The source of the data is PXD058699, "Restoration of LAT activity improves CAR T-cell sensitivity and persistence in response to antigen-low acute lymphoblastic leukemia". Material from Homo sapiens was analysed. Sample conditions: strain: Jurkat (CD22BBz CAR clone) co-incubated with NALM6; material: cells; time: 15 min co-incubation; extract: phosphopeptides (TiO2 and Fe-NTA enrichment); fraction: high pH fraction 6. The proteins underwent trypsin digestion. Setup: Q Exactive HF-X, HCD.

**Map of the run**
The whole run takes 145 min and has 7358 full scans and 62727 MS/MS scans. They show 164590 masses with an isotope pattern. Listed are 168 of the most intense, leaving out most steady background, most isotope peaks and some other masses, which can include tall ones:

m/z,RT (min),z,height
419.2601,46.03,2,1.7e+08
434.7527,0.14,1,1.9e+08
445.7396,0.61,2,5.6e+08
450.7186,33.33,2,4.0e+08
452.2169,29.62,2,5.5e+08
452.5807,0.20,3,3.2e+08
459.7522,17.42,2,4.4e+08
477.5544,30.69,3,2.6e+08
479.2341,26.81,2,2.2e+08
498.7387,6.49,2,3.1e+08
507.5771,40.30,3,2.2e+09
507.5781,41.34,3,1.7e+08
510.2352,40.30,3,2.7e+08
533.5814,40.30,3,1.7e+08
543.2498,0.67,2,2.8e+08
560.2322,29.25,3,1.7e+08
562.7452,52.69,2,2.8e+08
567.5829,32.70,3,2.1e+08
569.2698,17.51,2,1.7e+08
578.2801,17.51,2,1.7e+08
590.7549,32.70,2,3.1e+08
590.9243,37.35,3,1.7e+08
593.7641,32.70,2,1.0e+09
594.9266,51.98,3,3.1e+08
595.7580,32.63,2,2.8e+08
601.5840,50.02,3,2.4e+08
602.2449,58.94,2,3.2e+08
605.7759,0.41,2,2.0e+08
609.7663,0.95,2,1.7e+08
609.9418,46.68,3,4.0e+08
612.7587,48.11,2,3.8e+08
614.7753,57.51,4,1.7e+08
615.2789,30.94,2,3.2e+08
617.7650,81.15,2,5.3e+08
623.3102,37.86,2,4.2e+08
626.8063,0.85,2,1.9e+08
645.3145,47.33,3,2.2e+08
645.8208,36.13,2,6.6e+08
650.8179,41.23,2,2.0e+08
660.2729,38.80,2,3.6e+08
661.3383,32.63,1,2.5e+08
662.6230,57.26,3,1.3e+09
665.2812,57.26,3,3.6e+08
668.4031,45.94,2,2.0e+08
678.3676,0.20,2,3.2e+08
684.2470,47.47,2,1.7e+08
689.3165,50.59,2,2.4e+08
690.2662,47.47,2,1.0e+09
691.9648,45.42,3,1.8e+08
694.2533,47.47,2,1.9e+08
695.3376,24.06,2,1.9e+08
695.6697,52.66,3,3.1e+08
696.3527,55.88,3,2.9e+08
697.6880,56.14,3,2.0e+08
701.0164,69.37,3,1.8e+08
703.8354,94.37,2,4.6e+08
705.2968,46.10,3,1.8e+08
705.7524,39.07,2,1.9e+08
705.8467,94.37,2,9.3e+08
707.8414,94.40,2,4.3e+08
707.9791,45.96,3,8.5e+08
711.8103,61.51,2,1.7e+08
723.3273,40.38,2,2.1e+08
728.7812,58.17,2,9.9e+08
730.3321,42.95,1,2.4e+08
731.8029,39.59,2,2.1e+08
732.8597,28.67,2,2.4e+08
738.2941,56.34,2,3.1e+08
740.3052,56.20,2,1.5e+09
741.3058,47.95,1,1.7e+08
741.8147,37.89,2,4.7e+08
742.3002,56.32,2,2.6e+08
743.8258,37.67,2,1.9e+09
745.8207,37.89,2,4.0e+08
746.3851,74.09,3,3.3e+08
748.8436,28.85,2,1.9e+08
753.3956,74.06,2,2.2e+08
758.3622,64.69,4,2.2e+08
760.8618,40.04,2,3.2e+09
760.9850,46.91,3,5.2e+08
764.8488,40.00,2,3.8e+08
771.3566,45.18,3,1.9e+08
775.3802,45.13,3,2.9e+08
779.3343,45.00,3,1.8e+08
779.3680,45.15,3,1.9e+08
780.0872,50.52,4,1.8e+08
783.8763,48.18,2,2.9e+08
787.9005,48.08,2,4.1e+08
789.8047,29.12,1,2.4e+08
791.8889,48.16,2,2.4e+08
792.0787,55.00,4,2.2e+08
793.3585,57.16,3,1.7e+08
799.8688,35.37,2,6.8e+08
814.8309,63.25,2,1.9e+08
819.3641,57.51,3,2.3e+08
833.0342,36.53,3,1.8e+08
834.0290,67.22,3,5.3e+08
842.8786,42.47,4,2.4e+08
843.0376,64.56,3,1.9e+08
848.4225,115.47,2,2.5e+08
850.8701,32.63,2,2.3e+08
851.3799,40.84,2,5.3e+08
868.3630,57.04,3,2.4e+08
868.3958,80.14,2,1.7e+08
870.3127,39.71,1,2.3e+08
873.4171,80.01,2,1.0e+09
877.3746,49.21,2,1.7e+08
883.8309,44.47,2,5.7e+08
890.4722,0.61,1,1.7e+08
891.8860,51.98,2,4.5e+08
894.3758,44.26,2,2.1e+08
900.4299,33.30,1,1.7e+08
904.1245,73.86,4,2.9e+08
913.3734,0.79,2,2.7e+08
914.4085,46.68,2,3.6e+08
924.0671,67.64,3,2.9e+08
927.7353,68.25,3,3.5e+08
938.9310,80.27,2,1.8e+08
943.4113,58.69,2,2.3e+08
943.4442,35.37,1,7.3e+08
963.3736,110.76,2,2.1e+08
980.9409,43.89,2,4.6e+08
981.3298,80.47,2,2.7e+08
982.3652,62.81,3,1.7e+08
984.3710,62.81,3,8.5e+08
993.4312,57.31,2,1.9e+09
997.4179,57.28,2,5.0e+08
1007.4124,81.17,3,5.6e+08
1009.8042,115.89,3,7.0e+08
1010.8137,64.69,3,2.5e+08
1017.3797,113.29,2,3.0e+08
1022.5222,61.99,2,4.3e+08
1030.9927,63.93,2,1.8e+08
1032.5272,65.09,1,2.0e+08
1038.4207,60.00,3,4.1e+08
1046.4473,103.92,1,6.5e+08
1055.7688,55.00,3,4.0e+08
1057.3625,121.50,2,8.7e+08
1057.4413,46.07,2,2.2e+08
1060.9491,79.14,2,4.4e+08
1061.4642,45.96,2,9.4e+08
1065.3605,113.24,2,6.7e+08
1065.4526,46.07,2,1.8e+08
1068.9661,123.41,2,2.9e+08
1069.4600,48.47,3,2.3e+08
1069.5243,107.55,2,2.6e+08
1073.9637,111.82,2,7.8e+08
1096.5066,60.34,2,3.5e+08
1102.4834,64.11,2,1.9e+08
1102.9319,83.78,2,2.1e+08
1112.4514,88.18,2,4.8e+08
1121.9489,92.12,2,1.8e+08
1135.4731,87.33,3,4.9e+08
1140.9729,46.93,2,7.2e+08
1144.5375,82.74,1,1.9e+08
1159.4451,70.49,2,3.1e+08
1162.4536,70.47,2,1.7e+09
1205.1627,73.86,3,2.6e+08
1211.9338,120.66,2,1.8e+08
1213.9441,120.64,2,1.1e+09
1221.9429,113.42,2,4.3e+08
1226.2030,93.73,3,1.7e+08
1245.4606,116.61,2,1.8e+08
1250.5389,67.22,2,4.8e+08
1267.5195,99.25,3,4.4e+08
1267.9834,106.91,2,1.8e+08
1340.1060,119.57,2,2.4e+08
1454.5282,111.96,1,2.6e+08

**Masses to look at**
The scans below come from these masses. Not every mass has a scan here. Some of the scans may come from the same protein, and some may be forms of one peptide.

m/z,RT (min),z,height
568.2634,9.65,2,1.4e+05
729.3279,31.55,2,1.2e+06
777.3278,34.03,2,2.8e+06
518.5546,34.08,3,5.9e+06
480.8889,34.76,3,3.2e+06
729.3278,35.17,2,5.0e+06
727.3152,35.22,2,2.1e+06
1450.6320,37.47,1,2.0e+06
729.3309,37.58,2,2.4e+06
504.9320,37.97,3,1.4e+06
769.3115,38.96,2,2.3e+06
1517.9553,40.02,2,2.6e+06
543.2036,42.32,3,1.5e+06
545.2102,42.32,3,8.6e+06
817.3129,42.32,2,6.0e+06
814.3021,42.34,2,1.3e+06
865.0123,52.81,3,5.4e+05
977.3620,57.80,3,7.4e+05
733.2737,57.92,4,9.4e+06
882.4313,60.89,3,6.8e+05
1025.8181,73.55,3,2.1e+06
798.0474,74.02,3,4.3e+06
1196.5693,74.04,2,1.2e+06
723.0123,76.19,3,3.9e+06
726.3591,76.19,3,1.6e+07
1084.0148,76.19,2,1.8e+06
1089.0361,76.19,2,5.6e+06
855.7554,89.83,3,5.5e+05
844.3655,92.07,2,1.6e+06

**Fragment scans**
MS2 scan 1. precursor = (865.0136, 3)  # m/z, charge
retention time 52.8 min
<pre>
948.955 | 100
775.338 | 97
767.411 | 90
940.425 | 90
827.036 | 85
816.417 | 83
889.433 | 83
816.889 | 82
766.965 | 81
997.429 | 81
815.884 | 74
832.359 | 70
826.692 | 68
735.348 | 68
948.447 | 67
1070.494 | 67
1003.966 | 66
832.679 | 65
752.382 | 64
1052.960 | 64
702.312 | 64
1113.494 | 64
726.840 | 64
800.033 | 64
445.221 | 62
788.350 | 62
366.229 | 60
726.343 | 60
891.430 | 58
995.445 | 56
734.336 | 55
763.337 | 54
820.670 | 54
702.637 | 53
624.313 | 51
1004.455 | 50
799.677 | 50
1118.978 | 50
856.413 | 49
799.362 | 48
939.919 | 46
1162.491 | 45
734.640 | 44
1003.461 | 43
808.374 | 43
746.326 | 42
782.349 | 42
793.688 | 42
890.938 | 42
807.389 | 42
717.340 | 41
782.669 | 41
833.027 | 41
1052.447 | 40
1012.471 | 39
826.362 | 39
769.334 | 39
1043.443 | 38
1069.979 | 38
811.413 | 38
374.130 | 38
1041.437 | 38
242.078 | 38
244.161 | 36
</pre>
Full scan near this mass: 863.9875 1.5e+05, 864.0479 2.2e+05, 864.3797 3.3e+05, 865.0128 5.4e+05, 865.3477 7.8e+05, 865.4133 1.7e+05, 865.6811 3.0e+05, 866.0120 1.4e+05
Peptide: GNSDQDS[Phospho]FLHENS[Phospho]LHQEESQK[Label:2H(4)]
Estimated confidence: very strong, 99%
Labelled peaks:
b(3)-NH3	242.078
y(3)	366.229
b(4)	374.130
y(7)^2+	445.221
y(5)	624.313
y(12)-H3PO4^2+	726.343
y(12)-H3PO4^2+ isotope	726.840
y(6)-NH3	735.348
y(6)	752.382
y(12)^2+	775.338
precursor-H3PO4^3+	832.359
y(14)-H3PO4^2+	856.413
y(7)	889.433
y(15)-H3PO4^2+	939.919
y(15)-H3PO4^2+ isotope	940.425
y(16)-H3PO4^2+	997.429
y(18)-H3PO4^2+	1118.978
y(19)-H3PO4^2+	1162.491

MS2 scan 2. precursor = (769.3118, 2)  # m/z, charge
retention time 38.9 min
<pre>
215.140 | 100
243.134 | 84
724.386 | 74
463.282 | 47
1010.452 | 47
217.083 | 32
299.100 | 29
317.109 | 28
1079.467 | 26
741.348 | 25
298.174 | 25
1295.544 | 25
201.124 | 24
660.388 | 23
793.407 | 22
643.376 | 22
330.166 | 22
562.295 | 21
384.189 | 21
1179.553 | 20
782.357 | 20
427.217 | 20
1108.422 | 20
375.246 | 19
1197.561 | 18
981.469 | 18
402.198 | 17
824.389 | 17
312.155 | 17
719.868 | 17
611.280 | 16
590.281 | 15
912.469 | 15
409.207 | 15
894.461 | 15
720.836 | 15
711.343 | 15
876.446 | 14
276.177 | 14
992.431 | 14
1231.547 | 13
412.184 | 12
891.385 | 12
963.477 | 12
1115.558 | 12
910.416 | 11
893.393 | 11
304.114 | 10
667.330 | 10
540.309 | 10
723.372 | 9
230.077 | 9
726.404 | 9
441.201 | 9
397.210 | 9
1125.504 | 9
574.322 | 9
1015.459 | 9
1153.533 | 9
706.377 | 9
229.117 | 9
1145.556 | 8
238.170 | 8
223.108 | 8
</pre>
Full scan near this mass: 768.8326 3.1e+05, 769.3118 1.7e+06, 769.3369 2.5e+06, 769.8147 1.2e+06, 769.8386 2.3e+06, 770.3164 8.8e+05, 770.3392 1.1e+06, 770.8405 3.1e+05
Peptide: GGDSIGET[Phospho]PT[Phospho]PGASK[Label:2H(4)]
Estimated confidence: very strong, 99%
Labelled peaks:
b(3)	230.077
y(2)	238.170
b(4)-H2O	299.100
b(4)	317.109
b(5)-H2O	412.184
y(5)	463.282
y(7)-H3PO4	643.376
y(7)	741.348
y(8)-H3PO4	824.389
y(10)-H3PO4	1010.452
y(10)	1108.422

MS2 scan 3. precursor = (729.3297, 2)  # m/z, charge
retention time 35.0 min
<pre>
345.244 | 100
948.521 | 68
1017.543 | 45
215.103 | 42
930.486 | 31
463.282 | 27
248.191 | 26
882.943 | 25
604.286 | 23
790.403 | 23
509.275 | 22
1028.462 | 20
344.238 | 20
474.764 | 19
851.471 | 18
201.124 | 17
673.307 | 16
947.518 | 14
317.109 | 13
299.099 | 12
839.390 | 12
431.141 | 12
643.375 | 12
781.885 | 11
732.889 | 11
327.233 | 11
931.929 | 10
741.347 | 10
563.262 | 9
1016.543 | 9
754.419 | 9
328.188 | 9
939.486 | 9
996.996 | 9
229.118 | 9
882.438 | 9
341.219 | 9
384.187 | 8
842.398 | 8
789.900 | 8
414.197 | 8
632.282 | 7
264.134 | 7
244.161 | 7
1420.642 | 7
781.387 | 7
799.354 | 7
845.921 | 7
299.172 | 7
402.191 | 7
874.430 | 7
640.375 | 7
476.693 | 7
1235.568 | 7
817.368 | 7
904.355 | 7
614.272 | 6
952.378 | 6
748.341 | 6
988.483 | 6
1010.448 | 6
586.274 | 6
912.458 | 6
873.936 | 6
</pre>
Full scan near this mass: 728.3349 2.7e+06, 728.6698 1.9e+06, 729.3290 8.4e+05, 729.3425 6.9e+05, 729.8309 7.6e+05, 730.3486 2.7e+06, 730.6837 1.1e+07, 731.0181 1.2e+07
Compared with scan 2, this peptide measures about 79.96 Da lighter. Recurring here: that scan's b(4), y(5) and y(7). Shifted by that mass: scan 2's y(10) to 1028.462.
Peptide: GGDSIGETPT[Phospho]PGASK[Label:2H(4)]
Estimated confidence: moderate, 70%
Not ruled out: GGDSIGET[Phospho]PTPGASK[Label:2H(4)] - very weak, 20%
Labelled peaks (best match):
b(4)-H2O	299.099
b(4)	317.109
y(5)	463.282
y(7)-H3PO4	643.375
y(7)	741.347
y(8)	842.398
y(10)-H3PO4	930.486
y(10)-H2O	1010.448
y(10)	1028.462

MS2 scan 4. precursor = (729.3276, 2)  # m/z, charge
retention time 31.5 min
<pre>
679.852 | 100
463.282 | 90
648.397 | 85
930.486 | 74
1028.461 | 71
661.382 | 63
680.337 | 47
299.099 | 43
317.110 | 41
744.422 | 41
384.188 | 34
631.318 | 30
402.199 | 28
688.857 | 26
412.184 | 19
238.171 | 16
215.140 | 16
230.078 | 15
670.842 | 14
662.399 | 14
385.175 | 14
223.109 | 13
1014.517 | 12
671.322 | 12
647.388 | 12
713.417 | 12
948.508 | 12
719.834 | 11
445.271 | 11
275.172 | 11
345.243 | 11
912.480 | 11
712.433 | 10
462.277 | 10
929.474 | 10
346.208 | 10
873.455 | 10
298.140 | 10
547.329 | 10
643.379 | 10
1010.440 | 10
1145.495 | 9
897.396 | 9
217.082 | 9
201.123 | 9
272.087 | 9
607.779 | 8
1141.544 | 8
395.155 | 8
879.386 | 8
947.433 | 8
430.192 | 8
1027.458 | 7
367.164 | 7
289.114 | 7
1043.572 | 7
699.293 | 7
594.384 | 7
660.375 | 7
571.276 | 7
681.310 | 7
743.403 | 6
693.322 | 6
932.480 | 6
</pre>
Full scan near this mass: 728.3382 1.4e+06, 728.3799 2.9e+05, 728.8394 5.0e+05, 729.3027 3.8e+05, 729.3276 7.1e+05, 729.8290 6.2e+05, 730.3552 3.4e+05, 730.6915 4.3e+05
Relative to scan 2, the neutral mass is about 79.97 Da lighter. Shared peaks include scan 2's b(3), b(4), y(2) and y(5). Shifted by that mass: scan 2's y(7) to 661.382, y(10) to 1028.461.
Peptide: GGDSIGET[Phospho]PTPGASK[Label:2H(4)]
Estimated confidence: very strong, 99%
Labelled peaks:
int. SI	201.123
b(3)	230.078
y(2)	238.171
a(4)	289.114
b(4)-H2O	299.099
b(4)	317.110
a(5)	402.199
b(5)-H2O	412.184
b(5)	430.192
y(5)-H2O	445.271
y(5)	463.282
y(11)^2+	571.276
y(7)	661.382
precursor-H3PO4^2+	680.337
b(8)-H3PO4	699.293
y(8)-H3PO4	744.422
y(9)-H3PO4	873.455
b(10)-H3PO4	897.396
y(10)-H3PO4	930.486
y(10)	1028.461
y(11)-H3PO4	1043.572
y(11)	1141.544

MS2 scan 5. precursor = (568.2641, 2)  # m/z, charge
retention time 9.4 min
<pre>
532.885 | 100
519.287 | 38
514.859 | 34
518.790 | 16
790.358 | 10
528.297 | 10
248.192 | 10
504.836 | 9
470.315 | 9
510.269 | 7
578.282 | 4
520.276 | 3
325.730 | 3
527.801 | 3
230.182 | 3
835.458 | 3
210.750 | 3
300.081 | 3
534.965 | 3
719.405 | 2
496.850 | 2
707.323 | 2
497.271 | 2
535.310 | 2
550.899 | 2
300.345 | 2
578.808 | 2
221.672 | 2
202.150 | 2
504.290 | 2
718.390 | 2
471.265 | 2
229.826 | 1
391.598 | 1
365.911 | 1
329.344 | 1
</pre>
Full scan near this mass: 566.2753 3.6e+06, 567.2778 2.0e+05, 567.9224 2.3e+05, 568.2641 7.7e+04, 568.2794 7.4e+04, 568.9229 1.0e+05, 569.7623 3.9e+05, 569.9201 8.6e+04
Peptide: NR[Label:13C(6)]WDET[Phospho]PK[Label:2H(4)]
Estimated confidence: moderate, 65%
Labelled peaks:
y(2)-H2O	230.182
y(2)	248.192
b(4)	578.282
b(5)	707.323
b(6)-H3PO4	790.358

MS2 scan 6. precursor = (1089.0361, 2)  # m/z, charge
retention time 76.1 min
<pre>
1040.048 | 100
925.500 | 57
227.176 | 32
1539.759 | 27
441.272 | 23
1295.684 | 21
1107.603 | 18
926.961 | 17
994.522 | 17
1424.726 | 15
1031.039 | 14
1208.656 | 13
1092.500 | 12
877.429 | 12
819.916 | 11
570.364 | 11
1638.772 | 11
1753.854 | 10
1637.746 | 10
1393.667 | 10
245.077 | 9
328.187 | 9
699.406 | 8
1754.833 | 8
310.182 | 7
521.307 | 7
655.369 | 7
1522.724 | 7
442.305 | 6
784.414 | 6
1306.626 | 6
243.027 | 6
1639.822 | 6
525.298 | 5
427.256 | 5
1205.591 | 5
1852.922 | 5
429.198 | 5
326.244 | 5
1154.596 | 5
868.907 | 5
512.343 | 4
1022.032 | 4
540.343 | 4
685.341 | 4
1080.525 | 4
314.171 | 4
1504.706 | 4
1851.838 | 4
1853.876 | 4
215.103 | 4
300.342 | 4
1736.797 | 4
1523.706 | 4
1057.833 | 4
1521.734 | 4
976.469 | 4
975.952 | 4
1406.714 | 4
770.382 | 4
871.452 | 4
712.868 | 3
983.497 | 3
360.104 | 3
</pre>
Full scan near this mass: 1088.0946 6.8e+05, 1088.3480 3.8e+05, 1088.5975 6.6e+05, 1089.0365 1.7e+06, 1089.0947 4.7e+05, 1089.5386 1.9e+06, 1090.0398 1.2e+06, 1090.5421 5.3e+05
Peptide: LLVDVDESTLS[Phospho]PEEQK[Label:2H(4)]ER[Label:13C(6)]
Estimated confidence: very strong, 99%
Labelled peaks:
int. VD	215.103
b(2)	227.176
int. DE	245.077
y(2)	310.182
int. VDV	314.171
b(3)	326.244
int. LVD	328.187
int. LVDV	427.256
int. VDVD	429.198
b(4)	441.272
y(3)	442.305
a(5)	512.343
b(5)	540.343
y(4)	570.364
b(6)	655.369
y(5)	699.406
y(12)-H3PO4^2+	712.868
y(13)-H3PO4^2+	770.382
b(7)	784.414
y(14)-H3PO4^2+	819.916
y(14)^2+	868.907
b(8)	871.452
y(15)-H3PO4^2+	877.429
y(7)	925.500
y(16)-H3PO4^2+	926.961
y(16)^2+	975.952
y(17)-H3PO4^2+	983.497
y(8)-H3PO4	994.522
precursor-H3PO4^2+	1040.048
precursor-NH3^2+	1080.525
y(8)	1092.500
y(9)-H3PO4	1107.603
b(11)-H3PO4	1154.596
y(9)	1205.591
y(10)-H3PO4	1208.656
y(11)-H3PO4	1295.684
y(10)	1306.626
y(11)	1393.667
y(12)-H3PO4	1424.726
y(12)-H2O	1504.706
y(12)	1522.724
y(13)-H3PO4	1539.759
y(13)	1637.746
y(14)	1736.797
y(15)-H3PO4	1753.854
y(15)	1851.838
y(16)-H3PO4	1852.922

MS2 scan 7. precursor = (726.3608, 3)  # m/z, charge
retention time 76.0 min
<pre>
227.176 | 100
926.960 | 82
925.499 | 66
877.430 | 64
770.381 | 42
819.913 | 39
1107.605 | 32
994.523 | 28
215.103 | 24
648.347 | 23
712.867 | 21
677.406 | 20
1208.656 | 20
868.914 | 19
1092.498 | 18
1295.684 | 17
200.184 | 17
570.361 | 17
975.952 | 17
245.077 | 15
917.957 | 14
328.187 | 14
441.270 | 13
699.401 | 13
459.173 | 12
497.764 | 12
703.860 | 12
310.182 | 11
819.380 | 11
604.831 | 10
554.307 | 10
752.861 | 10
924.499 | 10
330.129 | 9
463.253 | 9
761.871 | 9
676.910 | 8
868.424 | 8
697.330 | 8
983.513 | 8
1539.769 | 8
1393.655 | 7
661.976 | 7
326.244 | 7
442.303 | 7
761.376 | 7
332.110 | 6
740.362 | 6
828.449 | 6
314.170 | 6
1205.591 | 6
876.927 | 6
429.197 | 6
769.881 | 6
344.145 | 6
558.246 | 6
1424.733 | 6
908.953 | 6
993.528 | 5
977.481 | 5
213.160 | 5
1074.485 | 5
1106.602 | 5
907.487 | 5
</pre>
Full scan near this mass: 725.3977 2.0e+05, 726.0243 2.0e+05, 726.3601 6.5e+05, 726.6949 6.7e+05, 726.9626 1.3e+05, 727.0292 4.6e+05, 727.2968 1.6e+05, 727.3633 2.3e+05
Same neutral mass as scan 6, at another charge and at about the same time. The peaks in common include scan 6's y(4), y(5), y(7), y(8), y(9), y(11), y(14)^2+ and y(16)^2+.
Peptide: LLVDVDESTLS[Phospho]PEEQK[Label:2H(4)]ER[Label:13C(6)]
Estimated confidence: very strong, 99%
Labelled peaks:
int. LV	213.160
int. VD	215.103
b(2)	227.176
int. DE	245.077
y(2)	310.182
int. VDV	314.170
b(3)	326.244
int. LVD	328.187
int. DVD	330.129
int. DES	332.110
int. VDE	344.145
int. VDVD	429.197
b(4)	441.270
y(3)	442.303
int. DVDE	459.173
y(7)^2+	463.253
y(8)-H3PO4^2+	497.764
y(9)-H3PO4^2+	554.307
y(4)	570.361
y(10)-H3PO4^2+	604.831
y(11)-H3PO4^2+	648.347
y(11)^2+	697.330
y(5)	699.401
y(12)-H3PO4^2+	712.867
y(13)-H3PO4^2+	770.381
y(13)^2+	819.380
y(14)-H3PO4^2+	819.913
y(6)	828.449
y(14)^2+	868.914
y(15)-H3PO4^2+	877.430
y(7)-H2O	907.487
y(7)	925.499
y(16)-H3PO4^2+	926.960
y(16)^2+	975.952
y(17)-H3PO4^2+	983.513
y(8)-H3PO4	994.523
y(8)-H2O	1074.485
y(8)	1092.498
y(9)-H3PO4	1107.605
y(9)	1205.591
y(10)-H3PO4	1208.656
y(11)-H3PO4	1295.684
y(11)	1393.655
y(12)-H3PO4	1424.733
y(13)-H3PO4	1539.769

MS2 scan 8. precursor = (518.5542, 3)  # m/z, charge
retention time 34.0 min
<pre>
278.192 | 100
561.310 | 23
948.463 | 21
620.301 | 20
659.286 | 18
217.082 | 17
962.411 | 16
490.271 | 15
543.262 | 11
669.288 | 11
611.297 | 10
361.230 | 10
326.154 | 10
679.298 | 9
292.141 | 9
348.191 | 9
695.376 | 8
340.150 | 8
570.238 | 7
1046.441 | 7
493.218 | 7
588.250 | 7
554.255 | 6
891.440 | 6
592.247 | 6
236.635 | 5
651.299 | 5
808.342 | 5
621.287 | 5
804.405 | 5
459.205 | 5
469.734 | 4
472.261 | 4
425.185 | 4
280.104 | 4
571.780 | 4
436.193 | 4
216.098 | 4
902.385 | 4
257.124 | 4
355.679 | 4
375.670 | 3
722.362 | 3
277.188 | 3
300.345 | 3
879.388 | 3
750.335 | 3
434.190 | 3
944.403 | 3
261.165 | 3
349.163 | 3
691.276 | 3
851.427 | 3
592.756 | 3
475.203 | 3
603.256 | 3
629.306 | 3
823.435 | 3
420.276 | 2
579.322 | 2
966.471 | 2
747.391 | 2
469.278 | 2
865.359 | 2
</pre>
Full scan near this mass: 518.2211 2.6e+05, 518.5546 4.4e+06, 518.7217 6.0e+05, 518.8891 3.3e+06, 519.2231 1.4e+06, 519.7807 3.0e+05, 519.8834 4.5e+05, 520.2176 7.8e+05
Peptide: DTPGHGSGWAET[Phospho]PR[Label:13C(6)]
Estimated confidence: very strong, 99%
Labelled peaks:
b(2)	217.082
y(2)-NH3	261.165
y(2)	278.192
int. PGH	292.141
int. PGHG	349.163
y(3)-H3PO4	361.230
int. PGHGS	436.193
y(3)	459.205
y(4)-H3PO4	490.271
int. PGHGSG	493.218
y(10)-H3PO4^2+	543.262
y(5)-H3PO4	561.310
y(4)-H2O	570.238
y(11)-H3PO4^2+	571.780
y(4)	588.250
y(10)^2+	592.247
y(12)-H3PO4^2+	620.301
y(5)	659.286
y(12)^2+	669.288
b(8)-H2O	691.276
y(6)-H3PO4	747.391
y(7)-H3PO4	804.405
y(8)-H3PO4	891.440
y(7)	902.385
y(9)-H3PO4	948.463
y(9)	1046.441

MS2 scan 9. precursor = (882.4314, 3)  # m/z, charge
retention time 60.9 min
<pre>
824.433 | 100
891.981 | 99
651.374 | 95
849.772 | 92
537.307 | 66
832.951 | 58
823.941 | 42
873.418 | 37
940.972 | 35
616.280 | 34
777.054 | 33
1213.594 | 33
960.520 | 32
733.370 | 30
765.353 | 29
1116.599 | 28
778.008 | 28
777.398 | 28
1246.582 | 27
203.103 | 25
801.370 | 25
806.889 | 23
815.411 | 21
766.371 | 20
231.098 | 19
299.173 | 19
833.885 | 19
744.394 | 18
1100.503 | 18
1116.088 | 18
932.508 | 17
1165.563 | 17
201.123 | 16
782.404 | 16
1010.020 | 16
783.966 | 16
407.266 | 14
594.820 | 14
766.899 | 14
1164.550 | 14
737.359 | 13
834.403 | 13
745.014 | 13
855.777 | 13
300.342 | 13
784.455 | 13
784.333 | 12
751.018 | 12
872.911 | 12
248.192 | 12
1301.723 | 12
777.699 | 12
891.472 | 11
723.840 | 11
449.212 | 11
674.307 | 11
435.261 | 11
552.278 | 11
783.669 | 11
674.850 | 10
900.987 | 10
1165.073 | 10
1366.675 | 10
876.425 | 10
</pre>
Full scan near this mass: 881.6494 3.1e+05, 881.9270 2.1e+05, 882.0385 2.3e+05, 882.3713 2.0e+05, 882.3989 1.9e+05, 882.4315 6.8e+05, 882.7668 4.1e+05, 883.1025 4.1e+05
Peptide: TTNPDVHPTEAT[Phospho]PSSTFTGIR[Label:13C(6)]PAR[Label:13C(6)]
Estimated confidence: strong, 85%
Labelled peaks:
b(2)	203.103
int. PDVH	449.212
y(12)^2+	651.374
y(13)-NH3^2+	733.370
a(7)	737.359
b(7)	765.353
y(21)^3+	777.054
y(14)^2+	777.398
precursor-H3PO4^3+	849.772
precursor-H2O^3+	876.425
y(17)-H3PO4^2+	891.981
y(17)^2+	940.972
y(18)-H3PO4^2+	960.520
y(21)-H3PO4^2+	1116.088
y(21)-H3PO4^2+ isotope	1116.599
y(21)^2+	1165.073
b(12)-H3PO4	1246.582

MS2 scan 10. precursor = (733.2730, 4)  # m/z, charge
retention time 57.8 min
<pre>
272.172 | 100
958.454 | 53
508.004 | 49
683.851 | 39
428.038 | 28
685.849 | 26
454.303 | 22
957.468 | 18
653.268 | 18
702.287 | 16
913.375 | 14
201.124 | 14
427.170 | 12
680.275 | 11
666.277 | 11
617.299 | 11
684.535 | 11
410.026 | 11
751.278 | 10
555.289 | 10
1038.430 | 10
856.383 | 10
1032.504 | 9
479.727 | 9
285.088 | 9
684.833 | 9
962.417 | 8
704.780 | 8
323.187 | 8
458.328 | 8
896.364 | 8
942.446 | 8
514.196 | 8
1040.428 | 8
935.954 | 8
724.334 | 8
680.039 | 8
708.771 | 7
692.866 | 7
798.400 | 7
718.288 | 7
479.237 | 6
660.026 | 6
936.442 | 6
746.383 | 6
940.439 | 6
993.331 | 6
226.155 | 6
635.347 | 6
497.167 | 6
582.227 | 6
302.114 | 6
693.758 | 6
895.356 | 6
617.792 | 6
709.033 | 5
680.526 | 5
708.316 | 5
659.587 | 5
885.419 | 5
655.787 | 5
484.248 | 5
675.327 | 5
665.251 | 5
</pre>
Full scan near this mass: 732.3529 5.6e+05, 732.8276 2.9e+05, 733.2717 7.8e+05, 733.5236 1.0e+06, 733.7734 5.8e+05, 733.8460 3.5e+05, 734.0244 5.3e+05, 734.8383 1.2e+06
Peptide: WDET[Phospho]PKT[Phospho]ERDT[Phospho]PGHGSGWAET[Phospho]PR
Estimated confidence: strong, 85%
Labelled peaks:
y(2)	272.172
b(2)	302.114
y(4)-H3PO4	484.248
b(4)-H3PO4	514.196
y(5)-H3PO4	555.289
y(4)	582.227
y(12)-H3PO4^2+	617.299
y(5)	653.268
y(12)^2+	666.277
precursor-H3PO4^4+	708.771
b(11)-H3PO4^2+	751.278
y(7)-H3PO4	798.400
y(8)-H3PO4	885.419
y(7)	896.364
y(9)-H3PO4	942.446
y(9)	1040.428

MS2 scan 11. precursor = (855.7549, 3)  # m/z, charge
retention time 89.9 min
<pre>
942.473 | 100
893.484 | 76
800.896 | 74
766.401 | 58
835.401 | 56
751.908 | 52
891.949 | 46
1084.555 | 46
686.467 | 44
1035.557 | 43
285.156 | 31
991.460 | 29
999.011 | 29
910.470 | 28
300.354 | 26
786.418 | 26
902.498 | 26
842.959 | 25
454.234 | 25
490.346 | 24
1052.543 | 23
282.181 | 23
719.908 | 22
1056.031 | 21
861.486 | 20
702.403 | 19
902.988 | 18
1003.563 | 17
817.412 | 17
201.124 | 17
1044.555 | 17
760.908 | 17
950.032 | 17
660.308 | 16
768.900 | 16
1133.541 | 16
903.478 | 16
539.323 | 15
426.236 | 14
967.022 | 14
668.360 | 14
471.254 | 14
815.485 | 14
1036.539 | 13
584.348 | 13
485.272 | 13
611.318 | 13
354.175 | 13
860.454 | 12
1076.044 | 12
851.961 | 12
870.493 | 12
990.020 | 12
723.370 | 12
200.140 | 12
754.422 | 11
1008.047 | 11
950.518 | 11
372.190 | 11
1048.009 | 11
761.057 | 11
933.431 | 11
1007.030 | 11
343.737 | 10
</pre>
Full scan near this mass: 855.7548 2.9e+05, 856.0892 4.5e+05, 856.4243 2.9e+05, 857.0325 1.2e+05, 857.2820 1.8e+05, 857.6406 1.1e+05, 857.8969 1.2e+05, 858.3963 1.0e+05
Peptide: VSIGNITLS[Phospho]PAISR[Label:13C(6)]HS[Phospho]PVQM[Oxidation]NR[Label:13C(6)]
Estimated confidence: moderate, 75%
Not ruled out: VSIGNITLS[Phospho]PAIS[Phospho]R[Label:13C(6)]HSPVQM[Oxidation]NR[Label:13C(6)] - very weak, 15%
Labelled peaks (best match):
int. SI	201.124
b(3)-H2O	282.181
int. IGN	285.156
int. SIGN	372.190
b(5)-NH3	454.234
b(5)	471.254
b(6)	584.348
y(10)-H3PO4^2+	611.318
y(10)^2+	660.308
b(7)-NH3	668.360
y(6)-CH4SO	702.403
y(13)-H3PO4^2+	751.908
y(6)	766.401
y(13)-CH4SO^2+	768.900
y(13)^2+	800.896
y(14)-H3PO4^2+	835.401
y(15)-H3PO4^2+	891.949
y(16)-H3PO4^2+	942.473
y(16)^2+	991.460
y(17)-H3PO4^2+	999.011
y(17)^2+	1048.009
y(18)-H3PO4^2+	1056.031
y(19)-H3PO4^2+	1084.555
b(11)	1133.541

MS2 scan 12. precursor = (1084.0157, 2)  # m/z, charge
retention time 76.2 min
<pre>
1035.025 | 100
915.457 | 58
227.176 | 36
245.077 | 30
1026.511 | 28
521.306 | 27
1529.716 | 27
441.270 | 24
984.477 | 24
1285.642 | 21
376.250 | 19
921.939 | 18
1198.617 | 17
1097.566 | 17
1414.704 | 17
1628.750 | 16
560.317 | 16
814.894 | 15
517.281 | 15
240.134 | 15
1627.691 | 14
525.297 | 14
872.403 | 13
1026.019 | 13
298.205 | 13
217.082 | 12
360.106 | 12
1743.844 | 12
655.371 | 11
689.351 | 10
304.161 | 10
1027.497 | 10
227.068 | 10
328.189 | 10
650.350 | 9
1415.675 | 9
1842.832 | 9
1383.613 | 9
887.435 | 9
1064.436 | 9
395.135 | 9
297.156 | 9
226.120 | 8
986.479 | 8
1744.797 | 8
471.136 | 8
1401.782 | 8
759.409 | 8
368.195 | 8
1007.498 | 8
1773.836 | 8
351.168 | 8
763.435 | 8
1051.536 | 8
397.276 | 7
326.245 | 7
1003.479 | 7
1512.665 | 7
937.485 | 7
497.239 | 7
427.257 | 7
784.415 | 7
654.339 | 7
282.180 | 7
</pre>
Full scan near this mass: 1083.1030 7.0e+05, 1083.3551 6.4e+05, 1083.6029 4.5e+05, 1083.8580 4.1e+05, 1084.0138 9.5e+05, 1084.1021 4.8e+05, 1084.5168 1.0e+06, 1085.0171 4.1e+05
Relative to scan 6, the neutral mass is about 10.04 Da lighter. The peaks in common include scan 6's b(2), b(3), b(4), b(6) and b(7). Moved by the same mass: that scan's y(4) to 560.317, y(5) to 689.351, y(7) to 915.457, y(11) to 1383.613, y(12) to 1512.665.
Peptide: LLVDVDESTLS[Phospho]PEEQKER
Estimated confidence: very strong, 99%
Labelled peaks:
int. ES	217.082
int. DE-H2O	227.068
b(2)	227.176
int. DE	245.077
y(2)	304.161
b(3)	326.245
int. LVD	328.189
int. LVDV	427.257
b(4)	441.270
y(4)	560.317
b(6)	655.371
y(5)	689.351
b(7)	784.415
y(14)-H3PO4^2+	814.894
y(15)-H3PO4^2+	872.403
y(7)	915.457
y(16)-H3PO4^2+	921.939
y(8)-H3PO4	984.477
precursor-H3PO4^2+	1035.025
y(8)-H2O	1064.436
y(9)-H3PO4	1097.566
y(10)-H3PO4	1198.617
y(11)-H3PO4	1285.642
y(11)	1383.613
y(12)-H3PO4	1414.704
y(12)	1512.665
y(13)-H3PO4	1529.716
y(13)	1627.691

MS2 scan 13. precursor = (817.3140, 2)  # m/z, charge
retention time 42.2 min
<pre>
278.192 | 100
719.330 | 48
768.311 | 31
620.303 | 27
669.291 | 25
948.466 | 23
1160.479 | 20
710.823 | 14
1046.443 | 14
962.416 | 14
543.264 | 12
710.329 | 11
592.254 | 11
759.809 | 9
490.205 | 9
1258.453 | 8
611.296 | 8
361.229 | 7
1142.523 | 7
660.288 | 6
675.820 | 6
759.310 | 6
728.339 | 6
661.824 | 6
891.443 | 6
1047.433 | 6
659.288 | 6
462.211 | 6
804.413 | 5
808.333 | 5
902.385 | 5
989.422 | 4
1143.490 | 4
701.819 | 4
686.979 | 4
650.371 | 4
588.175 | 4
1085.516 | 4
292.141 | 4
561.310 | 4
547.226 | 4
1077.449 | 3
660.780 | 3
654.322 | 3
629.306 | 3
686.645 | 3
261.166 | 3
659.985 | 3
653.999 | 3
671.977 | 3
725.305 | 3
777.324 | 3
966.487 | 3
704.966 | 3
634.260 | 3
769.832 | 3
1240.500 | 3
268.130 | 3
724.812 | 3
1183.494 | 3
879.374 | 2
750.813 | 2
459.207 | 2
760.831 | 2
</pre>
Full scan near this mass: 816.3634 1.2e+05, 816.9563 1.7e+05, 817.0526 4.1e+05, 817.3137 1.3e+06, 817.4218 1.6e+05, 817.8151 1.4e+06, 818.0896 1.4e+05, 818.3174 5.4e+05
Compared with scan 8, the neutral mass is about 79.97 Da heavier. Recurring here: scan 8's y(2), y(3), y(5), y(7), y(9), y(10)^2+ and y(12)^2+.
Peptide: DT[Phospho]PGHGSGWAET[Phospho]PR[Label:13C(6)]
Estimated confidence: very strong, 99%
Labelled peaks:
y(2)-NH3	261.166
y(2)	278.192
int. PGH	292.141
y(3)-H3PO4	361.229
y(3)	459.207
b(5)-H3PO4	490.205
y(10)-H3PO4^2+	543.264
b(6)-H3PO4	547.226
y(5)-H3PO4	561.310
b(5)	588.175
y(10)^2+	592.254
y(12)-H3PO4^2+	620.303
b(7)-H3PO4	634.260
y(5)	659.288
y(12)-H2O^2+	660.288
y(12)-NH3^2+	660.780
y(12)^2+	669.291
y(13)^2+	759.809
y(7)-H3PO4	804.413
y(8)-H3PO4	891.443
y(7)	902.385
y(9)-H3PO4	948.466
y(8)	989.422
y(9)	1046.443
b(11)-H3PO4	1077.449
y(10)-H3PO4	1085.516
y(10)	1183.494
b(12)-H3PO4	1258.453

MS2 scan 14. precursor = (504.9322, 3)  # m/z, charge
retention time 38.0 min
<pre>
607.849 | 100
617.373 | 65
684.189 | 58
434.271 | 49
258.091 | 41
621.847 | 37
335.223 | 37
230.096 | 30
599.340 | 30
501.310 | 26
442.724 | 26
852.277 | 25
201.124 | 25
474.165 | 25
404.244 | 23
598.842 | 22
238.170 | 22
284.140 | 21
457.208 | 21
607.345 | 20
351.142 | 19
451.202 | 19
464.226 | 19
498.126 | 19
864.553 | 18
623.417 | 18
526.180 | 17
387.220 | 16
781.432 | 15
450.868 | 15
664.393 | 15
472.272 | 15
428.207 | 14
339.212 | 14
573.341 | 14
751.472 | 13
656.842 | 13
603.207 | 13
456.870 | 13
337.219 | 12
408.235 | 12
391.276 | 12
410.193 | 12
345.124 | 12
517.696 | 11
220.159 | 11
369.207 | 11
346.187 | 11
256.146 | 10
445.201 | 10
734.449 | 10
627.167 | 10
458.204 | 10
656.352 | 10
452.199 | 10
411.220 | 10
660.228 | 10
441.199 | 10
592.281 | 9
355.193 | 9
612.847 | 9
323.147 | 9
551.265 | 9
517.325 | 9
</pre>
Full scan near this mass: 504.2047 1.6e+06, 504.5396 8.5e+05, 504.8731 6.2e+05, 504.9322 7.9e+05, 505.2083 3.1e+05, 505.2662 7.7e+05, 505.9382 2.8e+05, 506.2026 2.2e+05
Peptide: SLS[Phospho]SGHLQGK[Label:2H(4)]PWK[Label:2H(4)]
Estimated confidence: strong, 90%
Not ruled out: SLSS[Phospho]GHLQGK[Label:2H(4)]PWK[Label:2H(4)] - very weak, 10%
Labelled peaks (best match):
b(2)	201.124
y(2)	337.219
y(3)	434.271
precursor-H3PO4^3+	472.272
y(8)^2+	501.310
b(6)-H3PO4	551.265
y(10)^2+	573.341
y(11)-H3PO4^2+	607.849
y(5)	623.417
y(11)^2+	656.842
y(12)-H3PO4^2+	664.393
y(6)-NH3	734.449
y(6)	751.472
y(7)	864.553

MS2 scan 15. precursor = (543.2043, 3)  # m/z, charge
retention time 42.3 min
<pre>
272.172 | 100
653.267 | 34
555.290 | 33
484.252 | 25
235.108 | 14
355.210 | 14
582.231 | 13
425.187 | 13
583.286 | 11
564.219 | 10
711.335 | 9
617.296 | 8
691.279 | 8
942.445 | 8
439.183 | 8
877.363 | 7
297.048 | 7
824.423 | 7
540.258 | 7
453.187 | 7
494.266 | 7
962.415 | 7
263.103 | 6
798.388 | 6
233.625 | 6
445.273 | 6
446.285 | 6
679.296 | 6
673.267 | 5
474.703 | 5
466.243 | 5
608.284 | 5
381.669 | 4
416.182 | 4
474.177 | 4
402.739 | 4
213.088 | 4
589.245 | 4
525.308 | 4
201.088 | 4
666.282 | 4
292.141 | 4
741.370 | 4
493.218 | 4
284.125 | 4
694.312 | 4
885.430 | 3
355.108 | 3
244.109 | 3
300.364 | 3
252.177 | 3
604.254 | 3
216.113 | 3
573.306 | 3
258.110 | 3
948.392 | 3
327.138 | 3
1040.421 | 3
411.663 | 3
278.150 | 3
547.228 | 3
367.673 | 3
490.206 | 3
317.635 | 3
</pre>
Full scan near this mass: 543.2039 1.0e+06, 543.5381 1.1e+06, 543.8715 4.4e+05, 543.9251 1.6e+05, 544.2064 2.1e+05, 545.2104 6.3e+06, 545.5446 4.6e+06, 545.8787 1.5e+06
Against scan 13, the neutral mass is about 6.02 Da lighter. Shifted by that mass, divided by the ion's charge: that scan's y(2) to 272.172, y(3) to 453.187, y(5) to 653.267, y(9) to 1040.421, y(10)^2+ to 589.245.
Peptide: DT[Phospho]PGHGSGWAET[Phospho]PR
Estimated confidence: very strong, 99%
Labelled peaks:
int. AE	201.088
int. GW-CO	216.113
int. GW	244.109
y(2)	272.172
y(5)-H3PO4^2+	278.150
int. PGH	292.141
b(2)	297.048
b(7)-H3PO4^2+	317.635
y(5)^2+	327.138
y(3)-H3PO4	355.210
y(6)-NH3^2+	411.663
b(9)-H3PO4^2+	439.183
y(3)	453.187
b(10)-H3PO4^2+	474.703
y(4)-H3PO4	484.252
b(5)-H3PO4	490.206
int. PGHGSG	493.218
y(10)-H3PO4^2+	540.258
b(6)-H3PO4	547.228
y(5)-H3PO4	555.290
y(4)-H2O	564.219
y(4)	582.231
y(10)^2+	589.245
y(12)-H3PO4^2+	617.296
y(5)	653.267
y(12)^2+	666.282
b(8)-H3PO4	691.279
y(6)-H3PO4	741.370
y(7)-H3PO4	798.388
b(9)-H3PO4	877.363
y(8)-H3PO4	885.430
y(9)-H3PO4	942.445
b(10)-H3PO4	948.392
y(9)	1040.421

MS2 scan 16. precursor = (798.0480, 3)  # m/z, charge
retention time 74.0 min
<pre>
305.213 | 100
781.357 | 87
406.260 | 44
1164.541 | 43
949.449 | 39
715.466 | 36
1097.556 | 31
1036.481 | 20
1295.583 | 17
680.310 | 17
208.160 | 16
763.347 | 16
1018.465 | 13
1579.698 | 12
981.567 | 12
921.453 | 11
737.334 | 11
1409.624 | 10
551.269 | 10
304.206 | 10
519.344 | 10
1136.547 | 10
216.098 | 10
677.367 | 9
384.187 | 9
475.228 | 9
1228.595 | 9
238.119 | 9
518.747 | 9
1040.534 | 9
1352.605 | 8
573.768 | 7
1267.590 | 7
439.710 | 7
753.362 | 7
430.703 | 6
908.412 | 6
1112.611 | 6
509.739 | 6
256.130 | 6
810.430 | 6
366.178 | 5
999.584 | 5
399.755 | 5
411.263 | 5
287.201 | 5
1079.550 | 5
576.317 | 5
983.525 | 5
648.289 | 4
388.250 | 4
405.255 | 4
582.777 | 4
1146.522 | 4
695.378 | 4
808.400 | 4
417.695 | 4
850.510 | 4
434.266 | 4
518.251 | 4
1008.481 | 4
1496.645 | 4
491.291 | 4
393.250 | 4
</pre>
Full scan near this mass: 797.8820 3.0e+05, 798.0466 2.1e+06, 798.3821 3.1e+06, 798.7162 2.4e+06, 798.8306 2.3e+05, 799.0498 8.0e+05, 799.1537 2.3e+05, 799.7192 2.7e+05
Peptide: SR[Label:13C(6)]WDETPASQMGGST[Phospho]PVLTPGK[Label:2H(4)]
Estimated confidence: strong, 90%
Not ruled out: SR[Label:13C(6)]WDETPASQMGGS[Phospho]TPVLTPGK[Label:2H(4)] - very weak, 5%
Labelled peaks (best match):
y(2)	208.160
int. SQ	216.098
int. PAS-H2O	238.119
int. PAS	256.130
y(3)-H2O	287.201
y(3)	305.213
int. PASQ	384.187
y(4)-H2O	388.250
y(8)-H3PO4^2+	399.755
y(4)	406.260
int. PVLT	411.263
b(7)-H2O^2+	430.703
b(7)^2+	439.710
b(8)^2+	475.228
b(9)-H2O^2+	509.739
b(9)^2+	518.747
y(5)	519.344
b(4)	551.269
b(10)-H2O^2+	573.768
b(10)^2+	582.777
b(11)^2+	648.289
b(5)	680.310
y(7)	715.466
a(6)	753.362
b(6)-H2O	763.347
b(6)	781.357
a(8)	921.453
b(8)	949.449
y(11)-H3PO4	999.584
a(9)	1008.481
b(9)-H2O	1018.465
b(9)	1036.481
y(10)	1040.534
y(11)-H2O	1079.550
y(11)	1097.556
a(10)	1136.547
b(10)-H2O	1146.522
b(10)	1164.541
y(12)	1228.595
a(11)	1267.590
b(11)	1295.583
b(12)	1352.605
b(13)	1409.624
b(14)	1496.645
b(15)-H3PO4	1579.698

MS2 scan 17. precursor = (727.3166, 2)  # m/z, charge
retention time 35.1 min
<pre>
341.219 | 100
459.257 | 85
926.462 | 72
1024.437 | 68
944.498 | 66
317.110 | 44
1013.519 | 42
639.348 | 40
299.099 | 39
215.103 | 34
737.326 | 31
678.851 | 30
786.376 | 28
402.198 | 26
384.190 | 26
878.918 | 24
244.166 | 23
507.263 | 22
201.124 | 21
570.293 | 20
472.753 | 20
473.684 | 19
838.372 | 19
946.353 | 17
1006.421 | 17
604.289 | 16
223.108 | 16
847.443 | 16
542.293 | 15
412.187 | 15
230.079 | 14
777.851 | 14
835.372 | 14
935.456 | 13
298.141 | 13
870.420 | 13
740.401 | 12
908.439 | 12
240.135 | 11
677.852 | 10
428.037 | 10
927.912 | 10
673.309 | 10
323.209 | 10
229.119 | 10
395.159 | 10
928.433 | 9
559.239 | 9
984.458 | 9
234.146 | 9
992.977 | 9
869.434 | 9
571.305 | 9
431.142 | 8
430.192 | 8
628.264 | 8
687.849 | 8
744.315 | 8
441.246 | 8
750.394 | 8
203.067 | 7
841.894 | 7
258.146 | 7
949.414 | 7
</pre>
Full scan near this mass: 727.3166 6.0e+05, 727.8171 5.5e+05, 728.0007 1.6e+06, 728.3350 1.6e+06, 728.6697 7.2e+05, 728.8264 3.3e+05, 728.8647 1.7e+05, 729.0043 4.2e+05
Compared with scan 4, this peptide measures about 4.02 Da lighter. Recurring here: scan 4's b(3), b(4) and b(5). Moved by the same mass: scan 4's y(2) to 234.146, y(5) to 459.257, y(10) to 1024.437.
Peptide: GGDSIGETPT[Phospho]PGASK
Estimated confidence: very strong, 98%
Labelled peaks:
b(3)	230.079
y(2)	234.146
int. SIG-H2O	240.135
int. SIG	258.146
b(4)-H2O	299.099
b(4)	317.110
a(5)	402.198
b(5)-H2O	412.187
b(5)	430.192
y(5)-H2O	441.246
y(5)	459.257
y(6)-H3PO4	542.293
y(7)-H3PO4	639.348
y(7)	737.326
y(8)-H3PO4	740.401
y(8)	838.372
y(9)-H3PO4	869.434
y(10)-H3PO4	926.462
y(9)-H2O	949.414
y(10)-H2O	1006.421
y(10)	1024.437

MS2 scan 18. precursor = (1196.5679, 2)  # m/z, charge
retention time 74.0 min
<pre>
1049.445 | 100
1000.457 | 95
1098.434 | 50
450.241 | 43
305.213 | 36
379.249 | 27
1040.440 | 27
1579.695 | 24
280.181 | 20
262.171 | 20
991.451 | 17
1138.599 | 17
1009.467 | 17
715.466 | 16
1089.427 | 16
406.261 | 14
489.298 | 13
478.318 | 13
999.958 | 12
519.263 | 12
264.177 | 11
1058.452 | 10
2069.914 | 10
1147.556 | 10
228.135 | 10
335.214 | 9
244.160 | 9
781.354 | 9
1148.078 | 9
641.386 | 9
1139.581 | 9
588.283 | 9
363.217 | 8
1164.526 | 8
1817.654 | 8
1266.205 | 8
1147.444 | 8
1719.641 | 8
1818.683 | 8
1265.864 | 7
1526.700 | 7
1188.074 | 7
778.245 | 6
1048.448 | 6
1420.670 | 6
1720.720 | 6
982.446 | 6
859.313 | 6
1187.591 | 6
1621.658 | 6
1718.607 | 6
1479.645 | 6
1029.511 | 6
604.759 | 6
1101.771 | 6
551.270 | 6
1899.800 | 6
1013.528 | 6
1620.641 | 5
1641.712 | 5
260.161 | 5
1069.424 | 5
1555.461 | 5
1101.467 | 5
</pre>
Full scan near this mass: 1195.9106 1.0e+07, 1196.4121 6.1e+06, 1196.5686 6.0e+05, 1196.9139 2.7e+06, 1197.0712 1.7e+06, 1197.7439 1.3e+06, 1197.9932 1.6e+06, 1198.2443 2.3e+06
Same neutral mass as scan 16, at another charge and at about the same time. Shared peaks include that scan's b(4), b(6), b(10), y(3), y(4) and y(7).
Peptide: SR[Label:13C(6)]WDETPASQMGGST[Phospho]PVLTPGK[Label:2H(4)]
Estimated confidence: weak, 55%
Not ruled out: SR[Label:13C(6)]WDETPASQMGGS[Phospho]TPVLTPGK[Label:2H(4)] - very weak, 25%; SR[Label:13C(6)]WDETPAS[Phospho]QMGGSTPVLTPGK[Label:2H(4)] - very weak, 5%
Labelled peaks (best match):
y(3)	305.213
y(4)	406.261
b(4)	551.270
y(7)	715.466
b(6)	781.354
b(10)	1164.526
b(14)-NH3	1479.645
b(15)-H3PO4	1579.695
b(19)-H2O	2069.914

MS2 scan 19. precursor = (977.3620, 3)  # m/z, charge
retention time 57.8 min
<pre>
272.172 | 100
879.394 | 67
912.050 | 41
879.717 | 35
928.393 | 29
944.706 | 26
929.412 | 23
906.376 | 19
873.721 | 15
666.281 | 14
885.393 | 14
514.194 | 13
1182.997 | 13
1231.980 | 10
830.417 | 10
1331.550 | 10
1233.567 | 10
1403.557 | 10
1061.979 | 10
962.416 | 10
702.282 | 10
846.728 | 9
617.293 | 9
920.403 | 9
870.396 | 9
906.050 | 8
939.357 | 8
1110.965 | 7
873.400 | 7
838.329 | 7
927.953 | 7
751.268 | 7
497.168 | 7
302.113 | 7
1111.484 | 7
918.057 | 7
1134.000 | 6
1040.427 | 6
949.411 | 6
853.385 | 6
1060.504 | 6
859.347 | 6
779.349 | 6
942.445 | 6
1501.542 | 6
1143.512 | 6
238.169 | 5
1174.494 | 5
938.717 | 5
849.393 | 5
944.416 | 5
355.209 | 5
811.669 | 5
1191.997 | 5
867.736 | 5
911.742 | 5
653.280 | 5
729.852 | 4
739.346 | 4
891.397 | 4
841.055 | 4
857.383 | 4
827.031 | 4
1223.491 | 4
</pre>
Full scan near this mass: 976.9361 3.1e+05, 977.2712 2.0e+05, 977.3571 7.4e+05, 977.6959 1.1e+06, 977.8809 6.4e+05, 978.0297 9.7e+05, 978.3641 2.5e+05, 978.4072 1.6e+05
Same neutral mass as scan 10, in a different charge state and at about the same time. The peaks in common include scan 10's b(2), y(2), y(9) and y(12)^2+.
Peptide: WDET[Phospho]PKT[Phospho]ERDT[Phospho]PGHGSGWAET[Phospho]PR
Estimated confidence: moderate, 80%
Not ruled out: WDET[Phospho]PKT[Phospho]ERDT[Phospho]PGHGS[Phospho]GWAETPR - very weak, 5%
Labelled peaks (best match):
y(2)	272.172
b(2)	302.113
y(3)-H3PO4	355.209
b(4)-H3PO4	514.194
y(12)-H3PO4^2+	617.293
y(12)^2+	666.281
b(6)-H3PO4	739.346
b(11)-H3PO4^2+	751.268
y(9)-H3PO4	942.445
precursor-H3PO4^3+	944.706
y(9)	1040.427
y(19)-H3PO4^2+	1110.965
y(12)-H3PO4	1233.567
y(12)	1331.550
b(11)-H3PO4	1501.542

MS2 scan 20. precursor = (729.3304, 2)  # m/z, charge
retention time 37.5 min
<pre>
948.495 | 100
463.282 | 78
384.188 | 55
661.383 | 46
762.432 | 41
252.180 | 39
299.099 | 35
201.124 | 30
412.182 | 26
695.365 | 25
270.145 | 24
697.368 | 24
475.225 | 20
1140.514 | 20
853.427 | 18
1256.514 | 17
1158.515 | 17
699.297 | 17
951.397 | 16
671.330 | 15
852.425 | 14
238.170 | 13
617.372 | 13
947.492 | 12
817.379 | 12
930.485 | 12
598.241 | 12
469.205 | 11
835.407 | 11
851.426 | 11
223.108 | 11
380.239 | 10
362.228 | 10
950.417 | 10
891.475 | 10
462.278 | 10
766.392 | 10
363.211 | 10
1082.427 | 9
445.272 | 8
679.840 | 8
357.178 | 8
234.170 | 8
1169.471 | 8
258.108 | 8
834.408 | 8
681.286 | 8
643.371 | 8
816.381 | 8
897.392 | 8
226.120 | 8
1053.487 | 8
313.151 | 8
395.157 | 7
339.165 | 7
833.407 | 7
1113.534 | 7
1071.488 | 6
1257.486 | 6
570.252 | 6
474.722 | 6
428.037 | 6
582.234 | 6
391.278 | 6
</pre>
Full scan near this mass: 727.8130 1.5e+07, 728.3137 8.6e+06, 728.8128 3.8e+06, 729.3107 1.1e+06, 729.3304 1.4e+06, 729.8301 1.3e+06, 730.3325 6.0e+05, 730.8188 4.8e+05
The same precursor as scan 4, but 6 min later. A modification may sit on another residue here, which would move the fragments between the two sites. The peaks in common include scan 4's y(2), y(5) and y(7).
Peptide: GGDS[Phospho]IGETPTPGASK[Label:2H(4)]
Estimated confidence: very strong, 99%
Labelled peaks:
int. PGA	226.120
y(2)	238.170
b(4)-H3PO4	299.099
int. PGAS	313.151
b(5)-H3PO4	412.182
y(5)-H2O	445.272
y(5)	463.282
b(6)-H3PO4	469.205
y(7)-H2O	643.371
y(7)	661.383
b(8)-H3PO4	699.297
y(8)	762.432
y(9)	891.475
b(10)-H3PO4	897.392
y(10)-H2O	930.485
y(10)	948.495

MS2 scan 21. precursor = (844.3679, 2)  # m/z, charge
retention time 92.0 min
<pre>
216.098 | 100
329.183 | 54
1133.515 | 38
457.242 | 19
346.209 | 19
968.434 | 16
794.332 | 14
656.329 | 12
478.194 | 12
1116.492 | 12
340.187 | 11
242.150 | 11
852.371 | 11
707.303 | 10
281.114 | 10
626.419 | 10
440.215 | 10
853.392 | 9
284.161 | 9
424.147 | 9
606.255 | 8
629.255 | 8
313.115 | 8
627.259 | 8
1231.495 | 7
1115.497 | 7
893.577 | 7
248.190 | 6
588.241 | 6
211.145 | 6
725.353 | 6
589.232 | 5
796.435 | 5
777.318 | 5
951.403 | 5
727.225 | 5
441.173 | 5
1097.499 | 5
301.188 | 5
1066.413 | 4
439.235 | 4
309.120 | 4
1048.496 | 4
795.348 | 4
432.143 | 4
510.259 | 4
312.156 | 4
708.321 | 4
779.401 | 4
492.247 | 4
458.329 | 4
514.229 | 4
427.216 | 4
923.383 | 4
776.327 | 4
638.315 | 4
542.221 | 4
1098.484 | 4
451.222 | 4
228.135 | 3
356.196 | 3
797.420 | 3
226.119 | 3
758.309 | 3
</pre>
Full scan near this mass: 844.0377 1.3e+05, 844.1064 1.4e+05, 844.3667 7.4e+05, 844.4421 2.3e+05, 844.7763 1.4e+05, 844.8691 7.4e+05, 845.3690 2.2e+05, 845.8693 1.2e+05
Peptide: TNLQPLESTQS[Phospho]QDF
Estimated confidence: strong, 90%
Not ruled out: TNLQPLEST[Phospho]QSQDF - very weak, 5%
Labelled peaks (best match):
int. PL	211.145
b(2)	216.098
int. QP	226.119
int. NL	228.135
int. LQ	242.150
y(2)	281.114
a(3)	301.188
b(3)-NH3	312.156
b(3)	329.183
int. PLE	340.187
int. NLQ	356.196
b(4)-H2O	439.235
b(4)-NH3	440.215
b(4)	457.242
y(4)-H3PO4	478.194
y(5)-H3PO4	606.255
int. PLESTQ	656.329
y(6)-H3PO4	707.303
b(7)-NH3	779.401
y(7)-H3PO4	794.332
y(8)-H3PO4	923.383
y(10)-H3PO4	1133.515
y(10)	1231.495

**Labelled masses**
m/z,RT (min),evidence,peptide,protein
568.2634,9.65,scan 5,NR[Label:13C(6)]WDET[Phospho]PK[Label:2H(4)] (uncertain),"SF3B1, if the peptide is right"
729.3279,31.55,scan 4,GGDSIGET[Phospho]PTPGASK[Label:2H(4)],SF3B1
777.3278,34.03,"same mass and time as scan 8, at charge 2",DTPGHGSGWAET[Phospho]PR[Label:13C(6)],SF3B1
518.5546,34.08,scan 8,DTPGHGSGWAET[Phospho]PR[Label:13C(6)],SF3B1
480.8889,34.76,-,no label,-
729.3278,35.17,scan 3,GGDSIGETPT[Phospho]PGASK[Label:2H(4)] (site uncertain),SF3B1
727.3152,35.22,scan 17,GGDSIGETPT[Phospho]PGASK,SF3B1
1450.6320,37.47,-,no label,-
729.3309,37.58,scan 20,GGDS[Phospho]IGETPTPGASK[Label:2H(4)],SF3B1
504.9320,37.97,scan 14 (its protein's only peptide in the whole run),SLS[Phospho]SGHLQGK[Label:2H(4)]PWK[Label:2H(4)] (site uncertain),CEP41 (rests on one peptide)
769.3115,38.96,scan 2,GGDSIGET[Phospho]PT[Phospho]PGASK[Label:2H(4)],SF3B1
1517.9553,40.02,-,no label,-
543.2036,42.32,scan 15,DT[Phospho]PGHGSGWAET[Phospho]PR,SF3B1
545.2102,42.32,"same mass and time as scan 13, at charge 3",DT[Phospho]PGHGSGWAET[Phospho]PR[Label:13C(6)],SF3B1
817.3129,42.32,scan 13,DT[Phospho]PGHGSGWAET[Phospho]PR[Label:13C(6)],SF3B1
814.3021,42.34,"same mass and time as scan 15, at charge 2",DT[Phospho]PGHGSGWAET[Phospho]PR,SF3B1
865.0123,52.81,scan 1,GNSDQDS[Phospho]FLHENS[Phospho]LHQEESQK[Label:2H(4)],OXR1
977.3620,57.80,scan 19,WDET[Phospho]PKT[Phospho]ERDT[Phospho]PGHGSGWAET[Phospho]PR (site uncertain),SF3B1
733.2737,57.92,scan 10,WDET[Phospho]PKT[Phospho]ERDT[Phospho]PGHGSGWAET[Phospho]PR,SF3B1
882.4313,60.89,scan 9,TTNPDVHPTEAT[Phospho]PSSTFTGIR[Label:13C(6)]PAR[Label:13C(6)],OXR1
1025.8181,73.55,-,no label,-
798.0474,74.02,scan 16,SR[Label:13C(6)]WDETPASQMGGST[Phospho]PVLTPGK[Label:2H(4)] (site uncertain),SF3B1
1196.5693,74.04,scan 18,SR[Label:13C(6)]WDETPASQMGGST[Phospho]PVLTPGK[Label:2H(4)] (site uncertain),SF3B1
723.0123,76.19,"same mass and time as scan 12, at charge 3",LLVDVDESTLS[Phospho]PEEQKER,SF3B1
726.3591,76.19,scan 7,LLVDVDESTLS[Phospho]PEEQK[Label:2H(4)]ER[Label:13C(6)],SF3B1
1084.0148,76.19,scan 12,LLVDVDESTLS[Phospho]PEEQKER,SF3B1
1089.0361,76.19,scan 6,LLVDVDESTLS[Phospho]PEEQK[Label:2H(4)]ER[Label:13C(6)],SF3B1
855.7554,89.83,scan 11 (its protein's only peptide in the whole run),VSIGNITLS[Phospho]PAISR[Label:13C(6)]HS[Phospho]PVQM[Oxidation]NR[Label:13C(6)] (site uncertain),FCHO2 (rests on one peptide)
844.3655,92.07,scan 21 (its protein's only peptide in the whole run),TNLQPLESTQS[Phospho]QDF (site uncertain),GINS2 (rests on one peptide)

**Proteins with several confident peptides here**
- Scans 1 and 9: 2 peptides of Oxidation resistance protein 1 (OXR1, Q8N573). These scans cover residues 175-198 and 446-466 of its 874 residues.
- Scans 2, 3, 4, 6, 7, 8, 10, 12, 13, 15, 16, 17, 18, 19 and 20: 5 peptides of Splicing factor 3B subunit 1 (SF3B1, O75533). These scans cover residues 293-315, 319-333, 336-357 and 478-495 of its 1304 residues. Scan 5 may belong here too.